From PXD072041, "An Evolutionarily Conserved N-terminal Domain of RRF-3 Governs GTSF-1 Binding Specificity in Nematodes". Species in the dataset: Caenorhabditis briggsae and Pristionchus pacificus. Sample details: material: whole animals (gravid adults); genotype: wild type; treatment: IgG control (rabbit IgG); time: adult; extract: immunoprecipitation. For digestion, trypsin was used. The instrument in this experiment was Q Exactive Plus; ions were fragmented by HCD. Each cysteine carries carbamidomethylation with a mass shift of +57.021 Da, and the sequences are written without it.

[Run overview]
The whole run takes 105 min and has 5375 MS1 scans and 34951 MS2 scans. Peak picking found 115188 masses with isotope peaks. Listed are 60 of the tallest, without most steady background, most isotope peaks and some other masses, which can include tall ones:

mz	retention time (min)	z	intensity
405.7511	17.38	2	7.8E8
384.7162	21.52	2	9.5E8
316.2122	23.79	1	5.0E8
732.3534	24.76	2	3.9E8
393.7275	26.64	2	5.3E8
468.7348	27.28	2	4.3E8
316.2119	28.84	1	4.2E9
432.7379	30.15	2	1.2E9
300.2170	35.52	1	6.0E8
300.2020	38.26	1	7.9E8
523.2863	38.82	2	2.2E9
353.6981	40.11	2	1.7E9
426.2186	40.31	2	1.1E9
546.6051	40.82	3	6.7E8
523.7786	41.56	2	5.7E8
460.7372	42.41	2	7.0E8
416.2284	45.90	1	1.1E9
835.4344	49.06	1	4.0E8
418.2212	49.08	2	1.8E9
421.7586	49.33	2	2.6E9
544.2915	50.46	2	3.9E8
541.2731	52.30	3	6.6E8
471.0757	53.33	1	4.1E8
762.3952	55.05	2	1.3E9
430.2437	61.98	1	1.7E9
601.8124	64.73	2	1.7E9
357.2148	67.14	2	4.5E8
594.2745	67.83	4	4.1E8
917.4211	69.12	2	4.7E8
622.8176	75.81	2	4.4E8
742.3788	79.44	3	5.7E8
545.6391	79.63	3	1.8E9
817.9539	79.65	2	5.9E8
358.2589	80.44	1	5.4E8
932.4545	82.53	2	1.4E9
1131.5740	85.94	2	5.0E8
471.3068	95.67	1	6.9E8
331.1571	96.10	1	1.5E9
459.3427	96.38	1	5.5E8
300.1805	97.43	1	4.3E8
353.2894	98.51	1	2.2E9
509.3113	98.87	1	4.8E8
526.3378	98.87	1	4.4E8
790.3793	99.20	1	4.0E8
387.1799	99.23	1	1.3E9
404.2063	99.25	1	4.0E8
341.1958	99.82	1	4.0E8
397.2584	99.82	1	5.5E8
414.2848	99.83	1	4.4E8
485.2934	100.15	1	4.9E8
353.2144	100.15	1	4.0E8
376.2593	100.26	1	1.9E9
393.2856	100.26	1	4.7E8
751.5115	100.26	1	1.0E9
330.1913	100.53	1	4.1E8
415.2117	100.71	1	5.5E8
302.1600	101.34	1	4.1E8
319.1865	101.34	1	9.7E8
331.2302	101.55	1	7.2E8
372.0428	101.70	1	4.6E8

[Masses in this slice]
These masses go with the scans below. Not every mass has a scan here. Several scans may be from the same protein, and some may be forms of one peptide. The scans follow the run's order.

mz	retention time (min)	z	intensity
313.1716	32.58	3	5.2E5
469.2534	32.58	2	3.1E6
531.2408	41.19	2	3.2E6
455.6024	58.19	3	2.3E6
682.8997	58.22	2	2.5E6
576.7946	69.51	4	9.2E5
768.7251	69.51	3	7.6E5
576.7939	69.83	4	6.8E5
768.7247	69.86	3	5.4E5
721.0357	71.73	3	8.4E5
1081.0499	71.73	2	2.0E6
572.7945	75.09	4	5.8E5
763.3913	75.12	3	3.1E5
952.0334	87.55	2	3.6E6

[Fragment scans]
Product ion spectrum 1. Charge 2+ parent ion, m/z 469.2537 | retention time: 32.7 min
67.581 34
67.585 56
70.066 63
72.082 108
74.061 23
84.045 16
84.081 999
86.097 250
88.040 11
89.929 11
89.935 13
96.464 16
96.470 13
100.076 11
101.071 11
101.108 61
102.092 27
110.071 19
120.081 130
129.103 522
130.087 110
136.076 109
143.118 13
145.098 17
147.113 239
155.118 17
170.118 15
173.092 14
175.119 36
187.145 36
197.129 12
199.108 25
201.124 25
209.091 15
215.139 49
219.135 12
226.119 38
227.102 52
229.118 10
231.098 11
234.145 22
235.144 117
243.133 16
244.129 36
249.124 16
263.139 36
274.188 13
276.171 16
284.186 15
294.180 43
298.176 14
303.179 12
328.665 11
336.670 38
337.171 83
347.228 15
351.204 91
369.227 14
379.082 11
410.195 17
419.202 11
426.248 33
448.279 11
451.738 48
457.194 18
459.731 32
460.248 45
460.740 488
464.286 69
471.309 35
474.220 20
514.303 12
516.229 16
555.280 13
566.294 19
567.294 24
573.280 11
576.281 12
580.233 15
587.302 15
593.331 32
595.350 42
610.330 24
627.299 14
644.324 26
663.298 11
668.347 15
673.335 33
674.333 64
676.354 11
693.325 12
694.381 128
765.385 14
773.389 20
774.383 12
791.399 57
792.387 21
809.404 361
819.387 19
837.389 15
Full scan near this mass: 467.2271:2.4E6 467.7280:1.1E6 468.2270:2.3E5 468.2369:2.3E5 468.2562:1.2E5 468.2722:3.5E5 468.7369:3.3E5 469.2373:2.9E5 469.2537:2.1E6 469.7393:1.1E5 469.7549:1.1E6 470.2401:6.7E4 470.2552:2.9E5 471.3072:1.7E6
Interpretation: KDTELGFK (99%)
Source protein: Fibronectin type-III domain-containing protein (WBGene00107389, A0A8R1UDF7, Pristionchus pacificus)
Fragment matches: 74.06 imm(T), 84.05 imm(E-H2O), 84.08 imm(K-NH3), 86.10 imm(L/I), 88.04 imm(D), 101.11 a1, 120.08 imm(F), 129.10 y1-H2O, 130.09 y1-NH3, 147.11 y1, 215.14 internal EL-CO, 226.12 b2-H2O, 227.10 b2-NH3, 231.10 internal TE, 243.13 internal EL, 244.13 b2, 276.17 y2-H2O, 294.18 y2, 351.20 y3, 457.19 b4-NH3, 460.25 parent-H2O 2+, 460.74 parent-NH3 2+, 464.29 y4, 474.22 b4, 587.30 b5, 593.33 y5, 627.30 b6-NH3, 644.32 b6, 694.38 y6, 773.39 b7-H2O, 791.40 b7, 792.39 y7-NH3, 809.40 y7

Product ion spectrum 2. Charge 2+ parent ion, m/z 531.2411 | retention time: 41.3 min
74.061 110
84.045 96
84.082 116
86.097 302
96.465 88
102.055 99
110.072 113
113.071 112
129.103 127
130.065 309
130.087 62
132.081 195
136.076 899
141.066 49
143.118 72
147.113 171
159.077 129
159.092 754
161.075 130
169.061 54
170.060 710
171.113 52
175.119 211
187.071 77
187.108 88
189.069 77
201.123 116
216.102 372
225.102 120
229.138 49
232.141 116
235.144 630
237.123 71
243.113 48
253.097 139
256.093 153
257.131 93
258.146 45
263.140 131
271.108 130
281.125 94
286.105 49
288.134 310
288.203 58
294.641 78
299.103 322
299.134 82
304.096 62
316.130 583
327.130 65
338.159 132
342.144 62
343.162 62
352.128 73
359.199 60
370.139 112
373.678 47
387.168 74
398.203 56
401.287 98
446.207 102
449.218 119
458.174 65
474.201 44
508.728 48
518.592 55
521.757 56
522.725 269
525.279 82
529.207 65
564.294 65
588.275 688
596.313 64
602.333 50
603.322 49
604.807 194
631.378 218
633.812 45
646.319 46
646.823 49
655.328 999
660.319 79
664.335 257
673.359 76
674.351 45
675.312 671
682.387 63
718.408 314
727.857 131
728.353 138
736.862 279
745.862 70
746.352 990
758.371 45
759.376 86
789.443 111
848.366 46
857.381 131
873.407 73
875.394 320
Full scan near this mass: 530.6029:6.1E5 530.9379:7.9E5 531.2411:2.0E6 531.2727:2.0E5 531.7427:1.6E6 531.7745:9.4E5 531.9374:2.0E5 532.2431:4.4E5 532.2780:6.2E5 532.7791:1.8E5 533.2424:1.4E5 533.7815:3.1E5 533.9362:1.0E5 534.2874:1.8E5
Interpretation: WEAPECAAK (99%)
Source protein: Fibronectin type-III domain-containing protein (WBGene00107389, A0A8R1UDF7, Pristionchus pacificus)
Fragment matches: 84.05 imm(E-H2O), 84.08 imm(K-NH3), 102.06 imm(E), 129.10 y1-H2O, 130.09 y1-NH3, 147.11 y1, 159.09 imm(W), 201.12 y2-NH3, 281.13 y5-NH3 2+, 288.13 a2, 316.13 b2, 338.16 y6 2+, 373.68 y7 2+, 387.17 b3, 449.22 y4, 458.17 internal APEC, 522.73 parent-NH3 2+, 529.21 internal PECAA, 675.31 y6, 746.35 y7, 857.38 y8-H2O, 875.39 y8
Probably co-isolated: EGSASTEILR, charge 2, m/z 531.78; its peaks: 175.12 y1, 187.07 b2, 288.20 y2, 401.29 y3, 631.38 y5, 718.41 y6, 789.44 y7

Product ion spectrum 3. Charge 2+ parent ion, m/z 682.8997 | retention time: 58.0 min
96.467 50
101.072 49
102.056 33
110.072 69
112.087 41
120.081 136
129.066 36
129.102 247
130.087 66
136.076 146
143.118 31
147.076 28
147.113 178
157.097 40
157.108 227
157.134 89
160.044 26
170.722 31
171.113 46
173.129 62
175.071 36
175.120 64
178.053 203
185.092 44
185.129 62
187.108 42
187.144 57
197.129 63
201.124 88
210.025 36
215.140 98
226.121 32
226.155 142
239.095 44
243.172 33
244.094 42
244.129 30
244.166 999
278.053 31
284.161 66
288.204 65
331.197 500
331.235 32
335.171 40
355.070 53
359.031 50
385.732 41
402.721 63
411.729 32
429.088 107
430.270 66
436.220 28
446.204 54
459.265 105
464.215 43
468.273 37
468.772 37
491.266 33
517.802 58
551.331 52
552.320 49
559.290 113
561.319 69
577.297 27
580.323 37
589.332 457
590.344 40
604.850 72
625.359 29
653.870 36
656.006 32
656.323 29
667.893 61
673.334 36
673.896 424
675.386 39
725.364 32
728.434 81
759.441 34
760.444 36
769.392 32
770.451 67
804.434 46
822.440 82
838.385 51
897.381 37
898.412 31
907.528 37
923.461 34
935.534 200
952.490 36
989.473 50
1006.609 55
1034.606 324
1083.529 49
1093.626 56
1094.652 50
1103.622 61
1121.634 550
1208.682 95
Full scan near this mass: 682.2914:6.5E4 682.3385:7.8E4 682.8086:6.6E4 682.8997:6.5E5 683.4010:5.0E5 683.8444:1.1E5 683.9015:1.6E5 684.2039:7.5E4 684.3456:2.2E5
Interpretation: RPPSLPSSIVSPK (99%)
Source protein: Fibronectin type-III domain-containing protein (WBGene00107389, A0A8R1UDF7, Pristionchus pacificus)
Fragment matches: 112.09 imm(R-NH3), 129.10 y1-H2O, 130.09 y1-NH3, 147.08 internal SS-CO, 147.11 y1, 157.10 internal PS-CO, 173.13 internal SL-CO, 175.07 internal SS, 185.09 internal PS, 187.11 internal VS, 201.12 internal SL, 226.16 y2-H2O, 244.17 y2, 284.16 internal VSP, 331.20 y3, 402.72 b8-H2O 2+, 411.73 b8 2+, 430.27 y4, 459.27 b9-H2O 2+, 468.27 b9 2+, 468.77 b9 2+ iso1, 517.80 b10 2+, 551.33 b5, 552.32 b11-H2O 2+, 561.32 b11 2+, 604.85 y12 2+, 673.90 parent-H2O 2+, 804.43 b8-H2O, 822.44 b8, 935.53 b9, 1006.61 a10, 1034.61 b10, 1093.63 y11-H2O, 1103.62 b11-H2O, 1121.63 b11, 1208.68 y12

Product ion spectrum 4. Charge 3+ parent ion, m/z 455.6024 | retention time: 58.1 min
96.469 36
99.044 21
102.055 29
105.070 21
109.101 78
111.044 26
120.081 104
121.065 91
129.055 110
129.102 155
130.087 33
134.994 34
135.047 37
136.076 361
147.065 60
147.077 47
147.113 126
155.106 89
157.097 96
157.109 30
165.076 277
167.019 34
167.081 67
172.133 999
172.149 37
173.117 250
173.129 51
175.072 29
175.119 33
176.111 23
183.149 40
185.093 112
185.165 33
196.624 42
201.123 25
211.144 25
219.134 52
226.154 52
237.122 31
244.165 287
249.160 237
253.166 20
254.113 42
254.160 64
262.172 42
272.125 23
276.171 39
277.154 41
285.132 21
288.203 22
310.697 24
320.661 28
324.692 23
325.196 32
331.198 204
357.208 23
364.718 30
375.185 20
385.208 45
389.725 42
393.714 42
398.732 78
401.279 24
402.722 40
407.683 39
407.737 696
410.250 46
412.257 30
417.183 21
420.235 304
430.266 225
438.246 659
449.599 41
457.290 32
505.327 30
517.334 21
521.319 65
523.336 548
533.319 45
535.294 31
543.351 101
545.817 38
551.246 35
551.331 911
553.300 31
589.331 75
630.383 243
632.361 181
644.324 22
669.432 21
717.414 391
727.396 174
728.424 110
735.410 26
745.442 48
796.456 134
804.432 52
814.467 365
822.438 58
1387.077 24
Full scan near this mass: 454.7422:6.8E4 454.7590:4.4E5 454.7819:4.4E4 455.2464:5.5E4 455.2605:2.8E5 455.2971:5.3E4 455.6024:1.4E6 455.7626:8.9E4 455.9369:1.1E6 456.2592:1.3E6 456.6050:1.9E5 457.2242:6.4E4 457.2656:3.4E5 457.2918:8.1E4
The same neutral mass as scan 3, at another charge and at about the same time. The peaks in common include scan 3's b5, y1, y2, y3 and y4.
Interpretation: RPPSLPSSIVSPK (99%)
Source protein: Fibronectin type-III domain-containing protein (WBGene00107389, A0A8R1UDF7, Pristionchus pacificus)
Fragment matches: 129.10 y1-H2O, 130.09 y1-NH3, 147.08 internal SS-CO, 147.11 y1, 157.10 y3-H2O 2+, 167.08 internal PS-H2O, 173.13 internal SL-CO, 175.07 internal SS, 176.11 b3 2+, 183.15 internal LP-CO, 185.09 internal PS, 201.12 internal SL, 211.14 internal LP, 226.15 y2-H2O, 244.17 y2, 254.11 internal PSS-H2O, 254.16 b2, 272.13 internal PSS, 276.17 b5 2+, 324.69 b6 2+, 331.20 y3, 385.21 internal SLPS, 398.73 y8-H2O 2+, 402.72 b8-H2O 2+, 407.74 y8 2+, 410.25 a4, 412.26 y4-H2O, 420.24 b4-H2O, 430.27 y4, 438.25 b4, 449.60 parent-H2O 3+, 523.34 a5, 533.32 b5-H2O, 543.35 y5, 551.33 b5, 630.38 y6, 717.41 y7, 735.41 b7, 796.46 y8-H2O, 804.43 b8-H2O, 814.47 y8

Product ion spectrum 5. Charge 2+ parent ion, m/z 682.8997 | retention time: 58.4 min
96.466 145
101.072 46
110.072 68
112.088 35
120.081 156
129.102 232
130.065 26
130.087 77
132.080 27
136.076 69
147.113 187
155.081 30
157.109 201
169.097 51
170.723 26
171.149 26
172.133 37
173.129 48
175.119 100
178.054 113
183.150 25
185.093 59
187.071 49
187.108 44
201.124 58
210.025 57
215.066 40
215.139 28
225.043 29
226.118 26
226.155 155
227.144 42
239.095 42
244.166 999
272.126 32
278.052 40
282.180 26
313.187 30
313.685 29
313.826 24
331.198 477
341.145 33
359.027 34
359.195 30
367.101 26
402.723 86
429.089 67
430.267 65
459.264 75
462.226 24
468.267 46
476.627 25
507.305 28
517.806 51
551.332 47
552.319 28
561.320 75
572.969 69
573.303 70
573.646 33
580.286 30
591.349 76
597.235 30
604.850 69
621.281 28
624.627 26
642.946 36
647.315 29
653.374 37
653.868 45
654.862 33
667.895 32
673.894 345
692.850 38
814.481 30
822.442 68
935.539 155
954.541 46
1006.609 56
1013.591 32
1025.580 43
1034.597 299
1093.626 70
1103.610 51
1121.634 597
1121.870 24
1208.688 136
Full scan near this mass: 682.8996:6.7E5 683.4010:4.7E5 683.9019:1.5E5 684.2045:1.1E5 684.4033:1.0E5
The same precursor as scan 3 and at about the same time. Shared peaks include scan 3's b11, b11 2+, y1, y2, y3, y4, y12 and y12 2+.
Interpretation: RPPSLPSSIVSPK (99%)
Source protein: Fibronectin type-III domain-containing protein (WBGene00107389, A0A8R1UDF7, Pristionchus pacificus)
Fragment matches: 112.09 imm(R-NH3), 129.10 y1-H2O, 130.09 y1-NH3, 147.11 y1, 169.10 internal VS-H2O, 173.13 internal SL-CO, 185.09 internal PS, 187.11 internal VS, 201.12 internal SL, 226.16 y2-H2O, 244.17 y2, 272.13 internal PSS, 313.19 y3-H2O, 331.20 y3, 402.72 b8-H2O 2+, 430.27 y4, 459.26 b9-H2O 2+, 468.27 b9 2+, 517.81 b10 2+, 551.33 b5, 552.32 b11-H2O 2+, 561.32 b11 2+, 604.85 y12 2+, 673.89 parent-H2O 2+, 822.44 b8, 935.54 b9, 1006.61 a10, 1034.60 b10, 1093.63 y11-H2O, 1103.61 b11-H2O, 1121.63 b11, 1208.69 y12

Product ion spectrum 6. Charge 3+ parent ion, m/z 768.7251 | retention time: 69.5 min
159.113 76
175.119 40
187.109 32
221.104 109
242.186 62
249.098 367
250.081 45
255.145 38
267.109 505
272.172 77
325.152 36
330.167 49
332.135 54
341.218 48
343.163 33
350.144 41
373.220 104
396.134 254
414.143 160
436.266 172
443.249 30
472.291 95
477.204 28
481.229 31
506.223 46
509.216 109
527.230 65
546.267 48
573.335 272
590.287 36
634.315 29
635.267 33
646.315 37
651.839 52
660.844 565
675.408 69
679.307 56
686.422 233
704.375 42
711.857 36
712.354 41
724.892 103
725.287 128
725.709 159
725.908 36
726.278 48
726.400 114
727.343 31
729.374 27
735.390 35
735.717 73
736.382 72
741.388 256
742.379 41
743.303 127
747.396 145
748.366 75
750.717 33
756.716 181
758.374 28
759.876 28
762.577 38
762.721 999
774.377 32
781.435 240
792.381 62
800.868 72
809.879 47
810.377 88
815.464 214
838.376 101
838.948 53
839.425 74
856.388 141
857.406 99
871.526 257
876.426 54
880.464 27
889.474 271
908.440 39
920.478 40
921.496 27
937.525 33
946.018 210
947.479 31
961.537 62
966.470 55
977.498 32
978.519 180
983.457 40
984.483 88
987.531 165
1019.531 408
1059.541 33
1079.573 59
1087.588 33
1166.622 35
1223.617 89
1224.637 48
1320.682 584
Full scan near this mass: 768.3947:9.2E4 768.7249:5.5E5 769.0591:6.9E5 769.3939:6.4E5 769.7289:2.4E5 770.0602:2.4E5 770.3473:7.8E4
Interpretation: EHM(+15.99)LTDLKPGSTYEITVTPR (99%)
Source protein: Fibronectin type-III domain-containing protein (WBGene00107389, A0A8R1UDF7, Pristionchus pacificus)
Fragment matches: 175.12 y1, 242.19 internal LK, 249.10 b2-H2O, 255.15 y2-NH3, 267.11 b2, 272.17 y2, 330.17 internal LTD, 343.16 internal PGST, 350.14 b3-CH4SO, 373.22 y3, 396.13 b3-H2O, 414.14 b3, 443.25 internal LTDL, 472.29 y4, 477.20 internal M(+15.99)LTD, 506.22 internal PGSTY, 509.22 b4-H2O, 527.23 b4, 573.34 y5, 635.27 internal PGSTYE, 651.84 y12-H2O 2+, 660.84 y12 2+, 679.31 b6-CH4SO, 686.42 y6, 724.89 y13 2+, 725.29 b6-H2O, 725.71 y19 3+, 743.30 b6, 747.40 parent-CH4SO 3+, 762.72 parent-H2O 3+, 781.44 y14 2+, 800.87 b14-H2O 2+, 809.88 b14 2+, 810.38 b14 2+ iso1, 815.46 y7, 838.38 b7-H2O, 838.95 y15 2+, 856.39 b7, 857.41 b15-H2O 2+, 880.46 y16-H2O 2+, 889.47 y16 2+, 920.48 b8-CH4SO, 946.02 y17 2+, 966.47 b17 2+, 978.52 y8, 984.48 b8, 987.53 y18-CH4SO 2+, 1019.53 y18 2+, 1079.57 y9, 1223.62 y11, 1320.68 y12

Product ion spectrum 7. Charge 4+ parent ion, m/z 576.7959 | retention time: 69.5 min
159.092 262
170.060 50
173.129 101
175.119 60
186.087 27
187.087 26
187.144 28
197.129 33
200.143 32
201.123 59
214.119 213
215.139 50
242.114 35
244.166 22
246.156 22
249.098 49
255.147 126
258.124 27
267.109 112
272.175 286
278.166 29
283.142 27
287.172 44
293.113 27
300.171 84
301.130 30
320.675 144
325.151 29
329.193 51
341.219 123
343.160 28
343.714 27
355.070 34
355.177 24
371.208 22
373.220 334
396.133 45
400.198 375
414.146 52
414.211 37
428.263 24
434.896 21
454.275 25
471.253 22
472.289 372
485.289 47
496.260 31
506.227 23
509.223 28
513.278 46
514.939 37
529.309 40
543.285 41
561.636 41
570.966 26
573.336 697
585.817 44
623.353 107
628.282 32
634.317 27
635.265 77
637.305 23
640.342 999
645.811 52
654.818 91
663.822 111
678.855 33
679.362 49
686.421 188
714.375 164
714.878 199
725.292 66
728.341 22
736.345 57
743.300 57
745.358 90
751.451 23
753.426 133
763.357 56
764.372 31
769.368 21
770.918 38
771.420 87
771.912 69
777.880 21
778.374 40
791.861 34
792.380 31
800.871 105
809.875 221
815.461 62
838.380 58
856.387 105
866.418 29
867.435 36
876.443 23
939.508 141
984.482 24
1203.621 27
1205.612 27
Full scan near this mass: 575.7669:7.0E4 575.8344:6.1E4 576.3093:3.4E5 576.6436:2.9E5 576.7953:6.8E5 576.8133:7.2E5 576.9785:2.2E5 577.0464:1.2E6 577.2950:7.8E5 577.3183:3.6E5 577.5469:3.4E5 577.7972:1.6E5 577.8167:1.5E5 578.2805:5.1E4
The same neutral mass as scan 6, at another charge and at about the same time. Recurring here: scan 6's b14 2+, y1, y2, y3, y4, y5, y6 and y7.
Interpretation: EHM(+15.99)LTDLKPGSTYEITVTPR (99%)
Source protein: Fibronectin type-III domain-containing protein (WBGene00107389, A0A8R1UDF7, Pristionchus pacificus)
Fragment matches: 173.13 internal TV-CO, 175.12 y1, 187.14 internal LT-CO, 197.13 internal LT-H2O, 201.12 internal TV, 215.14 internal LT, 242.11 internal PGS, 249.10 b2-H2O, 255.15 y2-NH3, 267.11 b2, 272.18 y2, 278.17 y5-H2O 2+, 287.17 y5 2+, 293.11 internal YE, 343.16 internal PGST, 343.71 y6 2+, 373.22 y3, 396.13 b3-H2O, 414.15 b3, 454.28 y4-H2O, 472.29 y4, 506.23 internal PGSTY, 509.22 b4-H2O, 573.34 y5, 628.28 b5, 635.27 internal PGSTYE, 654.82 b12-H2O 2+, 663.82 b12 2+, 686.42 y6, 725.29 b6-H2O, 736.35 b13-H2O 2+, 743.30 b6, 745.36 b13 2+, 800.87 b14-H2O 2+, 809.88 b14 2+, 815.46 y7, 838.38 b7-H2O, 856.39 b7, 866.42 b15 2+, 984.48 b8, 1205.61 y11-H2O
Probably co-isolated: VNWLPPAEAR, charge 2, m/z 576.81; its peaks: 214.12 b2, 246.16 y2, 400.20 b3, 543.29 y5, 640.34 y6, 753.43 y7, 939.51 y8

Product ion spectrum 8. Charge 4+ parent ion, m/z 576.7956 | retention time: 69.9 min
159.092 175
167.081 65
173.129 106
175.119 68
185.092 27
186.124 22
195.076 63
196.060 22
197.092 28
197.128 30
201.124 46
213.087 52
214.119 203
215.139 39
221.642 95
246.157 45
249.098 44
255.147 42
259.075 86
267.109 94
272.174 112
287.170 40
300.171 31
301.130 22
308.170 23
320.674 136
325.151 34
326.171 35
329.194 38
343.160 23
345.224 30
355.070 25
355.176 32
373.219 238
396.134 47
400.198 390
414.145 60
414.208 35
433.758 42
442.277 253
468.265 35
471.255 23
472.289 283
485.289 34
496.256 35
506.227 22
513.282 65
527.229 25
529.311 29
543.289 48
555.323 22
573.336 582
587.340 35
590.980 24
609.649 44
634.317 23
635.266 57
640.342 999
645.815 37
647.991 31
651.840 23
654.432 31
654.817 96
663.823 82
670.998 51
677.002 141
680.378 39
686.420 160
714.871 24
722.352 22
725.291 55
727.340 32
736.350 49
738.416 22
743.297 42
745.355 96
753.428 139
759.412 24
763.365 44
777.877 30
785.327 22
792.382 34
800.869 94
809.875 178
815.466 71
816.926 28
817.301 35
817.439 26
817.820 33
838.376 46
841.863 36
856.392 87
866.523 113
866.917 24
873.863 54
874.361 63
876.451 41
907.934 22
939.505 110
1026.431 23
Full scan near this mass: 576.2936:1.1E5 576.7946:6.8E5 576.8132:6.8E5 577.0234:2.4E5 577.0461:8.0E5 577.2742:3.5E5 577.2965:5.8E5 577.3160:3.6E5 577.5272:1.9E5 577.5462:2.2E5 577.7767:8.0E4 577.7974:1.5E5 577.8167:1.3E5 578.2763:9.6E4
The same neutral mass as scan 6, in a different charge state and at about the same time. Recurring here: scan 6's b14 2+, y1, y2, y3, y4, y5, y6 and y7.
Interpretation: EHM(+15.99)LTDLKPGSTYEITVTPR (99%)
Source protein: Fibronectin type-III domain-containing protein (WBGene00107389, A0A8R1UDF7, Pristionchus pacificus)
Fragment matches: 175.12 y1, 249.10 b2-H2O, 255.15 y2-NH3, 267.11 b2, 272.17 y2, 287.17 y5 2+, 343.16 internal PGST, 373.22 y3, 396.13 b3-H2O, 414.15 b3, 472.29 y4, 506.23 internal PGSTY, 527.23 b4, 555.32 y5-H2O, 573.34 y5, 635.27 internal PGSTYE, 651.84 y12-H2O 2+, 654.82 b12-H2O 2+, 663.82 b12 2+, 686.42 y6, 725.29 b6-H2O, 736.35 b13-H2O 2+, 743.30 b6, 745.36 b13 2+, 800.87 b14-H2O 2+, 809.88 b14 2+, 815.47 y7, 838.38 b7-H2O, 856.39 b7, 907.93 b16-H2O 2+
Probably co-isolated: VNWLPPAEAR, charge 2, m/z 576.81; its peaks: 214.12 b2, 246.16 y2, 400.20 b3, 513.28 b4, 543.29 y5, 640.34 y6, 753.43 y7, 939.51 y8

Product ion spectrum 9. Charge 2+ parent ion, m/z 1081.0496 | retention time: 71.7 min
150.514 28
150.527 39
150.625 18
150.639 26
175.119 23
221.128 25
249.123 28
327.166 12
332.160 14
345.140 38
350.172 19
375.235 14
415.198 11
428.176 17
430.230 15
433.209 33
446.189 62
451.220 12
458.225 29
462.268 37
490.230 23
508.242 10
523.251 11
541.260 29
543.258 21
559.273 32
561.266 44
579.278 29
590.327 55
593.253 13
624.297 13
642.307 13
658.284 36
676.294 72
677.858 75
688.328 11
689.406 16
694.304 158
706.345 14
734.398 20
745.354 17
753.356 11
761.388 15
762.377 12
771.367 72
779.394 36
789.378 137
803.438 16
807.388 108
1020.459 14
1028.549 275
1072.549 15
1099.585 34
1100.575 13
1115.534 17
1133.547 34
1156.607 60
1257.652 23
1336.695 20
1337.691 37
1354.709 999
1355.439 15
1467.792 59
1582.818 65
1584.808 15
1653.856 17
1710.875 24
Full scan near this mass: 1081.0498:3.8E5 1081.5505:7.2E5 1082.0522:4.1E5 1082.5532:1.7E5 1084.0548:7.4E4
Interpretation: TFTTGADIPTGAPQNVQSTVR (99%)
Source protein: Fibronectin type-III domain-containing protein (WBGene00107389, A0A8R1UDF7, Pristionchus pacificus)
Fragment matches: 175.12 y1, 221.13 a2, 249.12 b2, 327.17 internal PTGA, 332.16 b3-H2O, 345.14 internal TGAD, 350.17 b3, 375.24 y3, 433.21 b4-H2O, 451.22 b4, 462.27 y4, 490.23 b5-H2O, 508.24 b5, 561.27 b6-H2O, 579.28 b6, 590.33 y5, 676.29 b7-H2O, 677.86 y13 2+, 694.30 b7, 734.40 y14 2+, 779.39 a8, 789.38 b8-H2O, 803.44 y7, 807.39 b8, 1028.55 y9, 1099.59 y10, 1115.53 b12-H2O, 1133.55 b12, 1156.61 y11, 1257.65 y12, 1336.70 y13-H2O, 1337.69 y13-NH3, 1354.71 y13, 1467.79 y14, 1582.82 y15, 1653.86 y16, 1710.88 y17

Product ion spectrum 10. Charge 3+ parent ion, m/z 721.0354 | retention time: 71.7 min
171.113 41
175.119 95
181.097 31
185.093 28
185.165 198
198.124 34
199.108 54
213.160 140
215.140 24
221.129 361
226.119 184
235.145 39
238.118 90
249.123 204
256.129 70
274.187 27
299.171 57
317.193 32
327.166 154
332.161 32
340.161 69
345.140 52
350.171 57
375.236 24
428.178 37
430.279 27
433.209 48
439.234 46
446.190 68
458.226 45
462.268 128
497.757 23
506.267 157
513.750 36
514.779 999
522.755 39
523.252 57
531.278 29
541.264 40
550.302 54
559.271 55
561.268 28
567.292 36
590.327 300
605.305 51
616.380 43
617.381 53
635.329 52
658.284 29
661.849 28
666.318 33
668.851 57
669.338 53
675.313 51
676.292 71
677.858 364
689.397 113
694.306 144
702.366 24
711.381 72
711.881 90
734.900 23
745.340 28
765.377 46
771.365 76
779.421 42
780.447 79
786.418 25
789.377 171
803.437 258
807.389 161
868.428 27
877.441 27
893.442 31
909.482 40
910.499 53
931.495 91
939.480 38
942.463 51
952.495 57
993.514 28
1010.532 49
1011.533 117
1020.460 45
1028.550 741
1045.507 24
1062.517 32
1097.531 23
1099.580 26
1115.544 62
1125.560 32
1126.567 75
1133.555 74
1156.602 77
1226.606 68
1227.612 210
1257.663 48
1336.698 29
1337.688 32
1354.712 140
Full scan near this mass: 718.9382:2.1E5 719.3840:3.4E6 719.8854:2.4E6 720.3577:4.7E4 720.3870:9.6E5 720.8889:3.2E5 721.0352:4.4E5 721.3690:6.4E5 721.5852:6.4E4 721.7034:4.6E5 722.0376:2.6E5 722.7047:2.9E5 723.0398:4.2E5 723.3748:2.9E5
Same neutral mass as scan 9, at another charge and at about the same time. Recurring here: that scan's y5, y7, y9, y10, y11, y12, y13 and y13 2+.
Interpretation: TFTTGADIPTGAPQNVQSTVR (99%)
Source protein: Fibronectin type-III domain-containing protein (WBGene00107389, A0A8R1UDF7, Pristionchus pacificus)
Fragment matches: 171.11 internal PT-CO, 175.12 y1, 181.10 internal PT-H2O, 198.12 internal PQ-CO, 199.11 internal PT, 221.13 a2, 226.12 internal PQ, 238.12 internal PTG-H2O, 249.12 b2, 256.13 internal PTG, 274.19 y2, 327.17 internal PTGA, 332.16 b3-H2O, 340.16 internal PQN, 345.14 internal TGAD, 350.17 b3, 375.24 y3, 433.21 b4-H2O, 439.23 internal PQNV, 462.27 y4, 506.27 y9-NH3 2+, 514.78 y9 2+, 550.30 y10 2+, 561.27 b6-H2O, 567.29 internal PQNVQ, 590.33 y5, 668.85 y13-H2O 2+, 669.34 y13-NH3 2+, 676.29 b7-H2O, 677.86 y13 2+, 689.40 y6, 694.31 b7, 786.42 y7-NH3, 789.38 b8-H2O, 803.44 y7, 807.39 b8, 931.50 y8, 1010.53 y9-H2O, 1011.53 y9-NH3, 1028.55 y9, 1062.52 b11, 1099.58 y10, 1115.54 b12-H2O, 1133.56 b12, 1156.60 y11, 1257.66 y12, 1336.70 y13-H2O, 1337.69 y13-NH3, 1354.71 y13

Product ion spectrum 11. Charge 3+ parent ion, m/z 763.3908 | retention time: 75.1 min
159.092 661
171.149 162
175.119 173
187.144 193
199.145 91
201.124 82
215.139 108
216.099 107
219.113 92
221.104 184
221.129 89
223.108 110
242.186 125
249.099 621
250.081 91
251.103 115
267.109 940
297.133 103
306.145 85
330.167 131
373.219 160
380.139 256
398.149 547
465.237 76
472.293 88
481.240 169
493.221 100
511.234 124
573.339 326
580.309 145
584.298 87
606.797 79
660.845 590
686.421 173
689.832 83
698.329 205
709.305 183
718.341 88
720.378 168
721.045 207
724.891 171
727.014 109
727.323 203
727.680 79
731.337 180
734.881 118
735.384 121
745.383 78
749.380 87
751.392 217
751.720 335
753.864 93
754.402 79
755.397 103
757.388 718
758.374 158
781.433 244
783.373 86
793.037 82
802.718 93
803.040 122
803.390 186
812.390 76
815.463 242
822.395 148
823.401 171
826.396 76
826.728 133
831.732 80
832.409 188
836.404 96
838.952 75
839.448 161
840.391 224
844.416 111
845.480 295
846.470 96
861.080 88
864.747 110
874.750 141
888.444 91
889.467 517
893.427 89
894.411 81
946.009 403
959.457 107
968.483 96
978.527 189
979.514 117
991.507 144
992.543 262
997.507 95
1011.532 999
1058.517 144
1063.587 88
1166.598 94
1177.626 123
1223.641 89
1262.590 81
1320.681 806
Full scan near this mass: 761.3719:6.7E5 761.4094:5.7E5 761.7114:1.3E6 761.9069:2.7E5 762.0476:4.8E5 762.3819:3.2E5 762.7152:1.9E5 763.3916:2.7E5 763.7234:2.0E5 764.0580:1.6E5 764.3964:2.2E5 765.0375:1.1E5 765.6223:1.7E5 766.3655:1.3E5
Compared with scan 8, this peptide measures about 16.00 Da lighter. Recurring here: scan 8's b2, y1, y3, y4, y5, y6 and y7. Moved by the same mass: scan 8's b3 to 398.15, b4 to 511.23, b7 to 840.39.
Interpretation: EHMLTDLKPGSTYEITVTPR (99%)
Source protein: Fibronectin type-III domain-containing protein (WBGene00107389, A0A8R1UDF7, Pristionchus pacificus)
Fragment matches: 175.12 y1, 187.14 internal LT-CO, 201.12 internal TV, 215.14 internal LT, 242.19 internal LK, 249.10 b2-H2O, 267.11 b2, 330.17 internal LTD, 373.22 y3, 380.14 b3-H2O, 398.15 b3, 472.29 y4, 493.22 b4-H2O, 511.23 b4, 573.34 y5, 660.85 y12 2+, 686.42 y6, 709.31 b6-H2O, 720.38 y19 3+, 724.89 y13 2+, 757.39 parent-H2O 3+, 781.43 y14 2+, 815.46 y7, 838.95 y15 2+, 840.39 b7, 889.47 y16 2+, 946.01 y17 2+, 968.48 b8, 978.53 y8, 1011.53 y18 2+, 1166.60 y10, 1320.68 y12

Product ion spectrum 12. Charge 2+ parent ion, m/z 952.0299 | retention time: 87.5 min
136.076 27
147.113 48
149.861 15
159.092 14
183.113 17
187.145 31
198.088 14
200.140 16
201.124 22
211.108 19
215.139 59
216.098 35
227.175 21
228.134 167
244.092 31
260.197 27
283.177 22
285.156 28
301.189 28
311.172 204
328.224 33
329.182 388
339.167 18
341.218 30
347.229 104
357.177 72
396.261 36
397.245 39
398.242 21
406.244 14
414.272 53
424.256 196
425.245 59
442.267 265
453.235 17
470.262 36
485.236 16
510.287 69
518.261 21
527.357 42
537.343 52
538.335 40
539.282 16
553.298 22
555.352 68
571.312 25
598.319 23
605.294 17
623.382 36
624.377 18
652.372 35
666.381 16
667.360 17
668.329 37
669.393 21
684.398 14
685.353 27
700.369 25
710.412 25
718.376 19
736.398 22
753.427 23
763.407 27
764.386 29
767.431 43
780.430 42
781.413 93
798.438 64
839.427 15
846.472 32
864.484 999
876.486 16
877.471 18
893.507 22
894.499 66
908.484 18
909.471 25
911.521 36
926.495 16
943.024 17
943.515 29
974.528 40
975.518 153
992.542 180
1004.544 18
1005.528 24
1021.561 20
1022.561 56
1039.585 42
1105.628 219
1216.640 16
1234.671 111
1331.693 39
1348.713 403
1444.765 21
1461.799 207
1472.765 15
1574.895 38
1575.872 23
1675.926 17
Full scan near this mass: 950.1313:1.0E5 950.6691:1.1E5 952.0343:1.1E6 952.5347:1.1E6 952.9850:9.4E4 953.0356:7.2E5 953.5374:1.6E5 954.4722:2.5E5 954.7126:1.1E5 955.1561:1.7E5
Interpretation: LNTLINELQPGSLYSLK (99%)
Source protein: Fibronectin type-III domain-containing protein (WBGene00107389, A0A8R1UDF7, Pristionchus pacificus)
Fragment matches: 136.08 imm(Y), 147.11 y1, 183.11 internal SL-H2O, 187.15 internal TL-CO, 198.09 internal NT-H2O, 200.14 a2, 201.12 internal SL, 211.11 b2-NH3, 215.14 internal TL, 216.10 internal NT, 227.18 internal LI, 228.13 b2, 244.09 internal NE, 260.20 y2, 301.19 a3, 311.17 b3-H2O, 328.22 internal TLI, 329.18 b3, 339.17 internal INE-H2O, 341.22 internal LIN, 347.23 y3, 357.18 internal INE, 414.27 a4, 424.26 b4-H2O, 425.25 b4-NH3, 442.27 b4, 470.26 internal LINE, 485.24 internal NELQ, 518.26 internal PGSLY, 527.36 a5, 537.34 b5-H2O, 555.35 b5, 605.29 internal PGSLYS, 623.38 y5, 652.37 b6-NH3, 669.39 b6, 710.41 y6, 767.43 y7, 780.43 b7-H2O, 781.41 b7-NH3, 798.44 b7, 846.47 y8-H2O, 864.48 y8, 893.51 b8-H2O, 894.50 b8-NH3, 911.52 b8, 943.02 parent-H2O 2+, 943.52 parent-NH3 2+, 974.53 y9-H2O, 975.52 y9-NH3, 992.54 y9, 1021.56 b9-H2O, 1022.56 b9-NH3, 1039.59 b9, 1105.63 y10, 1234.67 y11, 1331.69 y12-NH3, 1348.71 y12, 1444.77 y13-NH3, 1461.80 y13, 1574.90 y14, 1675.93 y15

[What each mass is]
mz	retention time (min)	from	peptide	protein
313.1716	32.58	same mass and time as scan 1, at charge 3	KDTELGFK	Fibronectin type-III domain-containing protein (A0A8R1UDF7)
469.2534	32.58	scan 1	KDTELGFK	Fibronectin type-III domain-containing protein (A0A8R1UDF7)
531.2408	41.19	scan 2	WEAPECAAK	Fibronectin type-III domain-containing protein (A0A8R1UDF7)
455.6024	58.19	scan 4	RPPSLPSSIVSPK	Fibronectin type-III domain-containing protein (A0A8R1UDF7)
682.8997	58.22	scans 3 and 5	RPPSLPSSIVSPK	Fibronectin type-III domain-containing protein (A0A8R1UDF7)
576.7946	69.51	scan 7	EHM(+15.99)LTDLKPGSTYEITVTPR	Fibronectin type-III domain-containing protein (A0A8R1UDF7)
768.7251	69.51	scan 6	EHM(+15.99)LTDLKPGSTYEITVTPR	Fibronectin type-III domain-containing protein (A0A8R1UDF7)
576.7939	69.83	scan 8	EHM(+15.99)LTDLKPGSTYEITVTPR	Fibronectin type-III domain-containing protein (A0A8R1UDF7)
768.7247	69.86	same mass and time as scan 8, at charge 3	EHM(+15.99)LTDLKPGSTYEITVTPR	Fibronectin type-III domain-containing protein (A0A8R1UDF7)
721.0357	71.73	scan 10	TFTTGADIPTGAPQNVQSTVR	Fibronectin type-III domain-containing protein (A0A8R1UDF7)
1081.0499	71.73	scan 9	TFTTGADIPTGAPQNVQSTVR	Fibronectin type-III domain-containing protein (A0A8R1UDF7)
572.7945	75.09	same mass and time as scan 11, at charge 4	EHMLTDLKPGSTYEITVTPR	Fibronectin type-III domain-containing protein (A0A8R1UDF7)
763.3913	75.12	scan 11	EHMLTDLKPGSTYEITVTPR	Fibronectin type-III domain-containing protein (A0A8R1UDF7)
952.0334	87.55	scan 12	LNTLINELQPGSLYSLK	Fibronectin type-III domain-containing protein (A0A8R1UDF7)

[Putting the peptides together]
- Scans 1, 2, 3, 4, 5, 6, 7, 8, 9, 10, 11 and 12: 6 peptides of Fibronectin type-III domain-containing protein (WBGene00107389, A0A8R1UDF7, Pristionchus pacificus). These scans cover residues 2964-2996, 3000-3037 and 3066-3082 of its 4352 residues.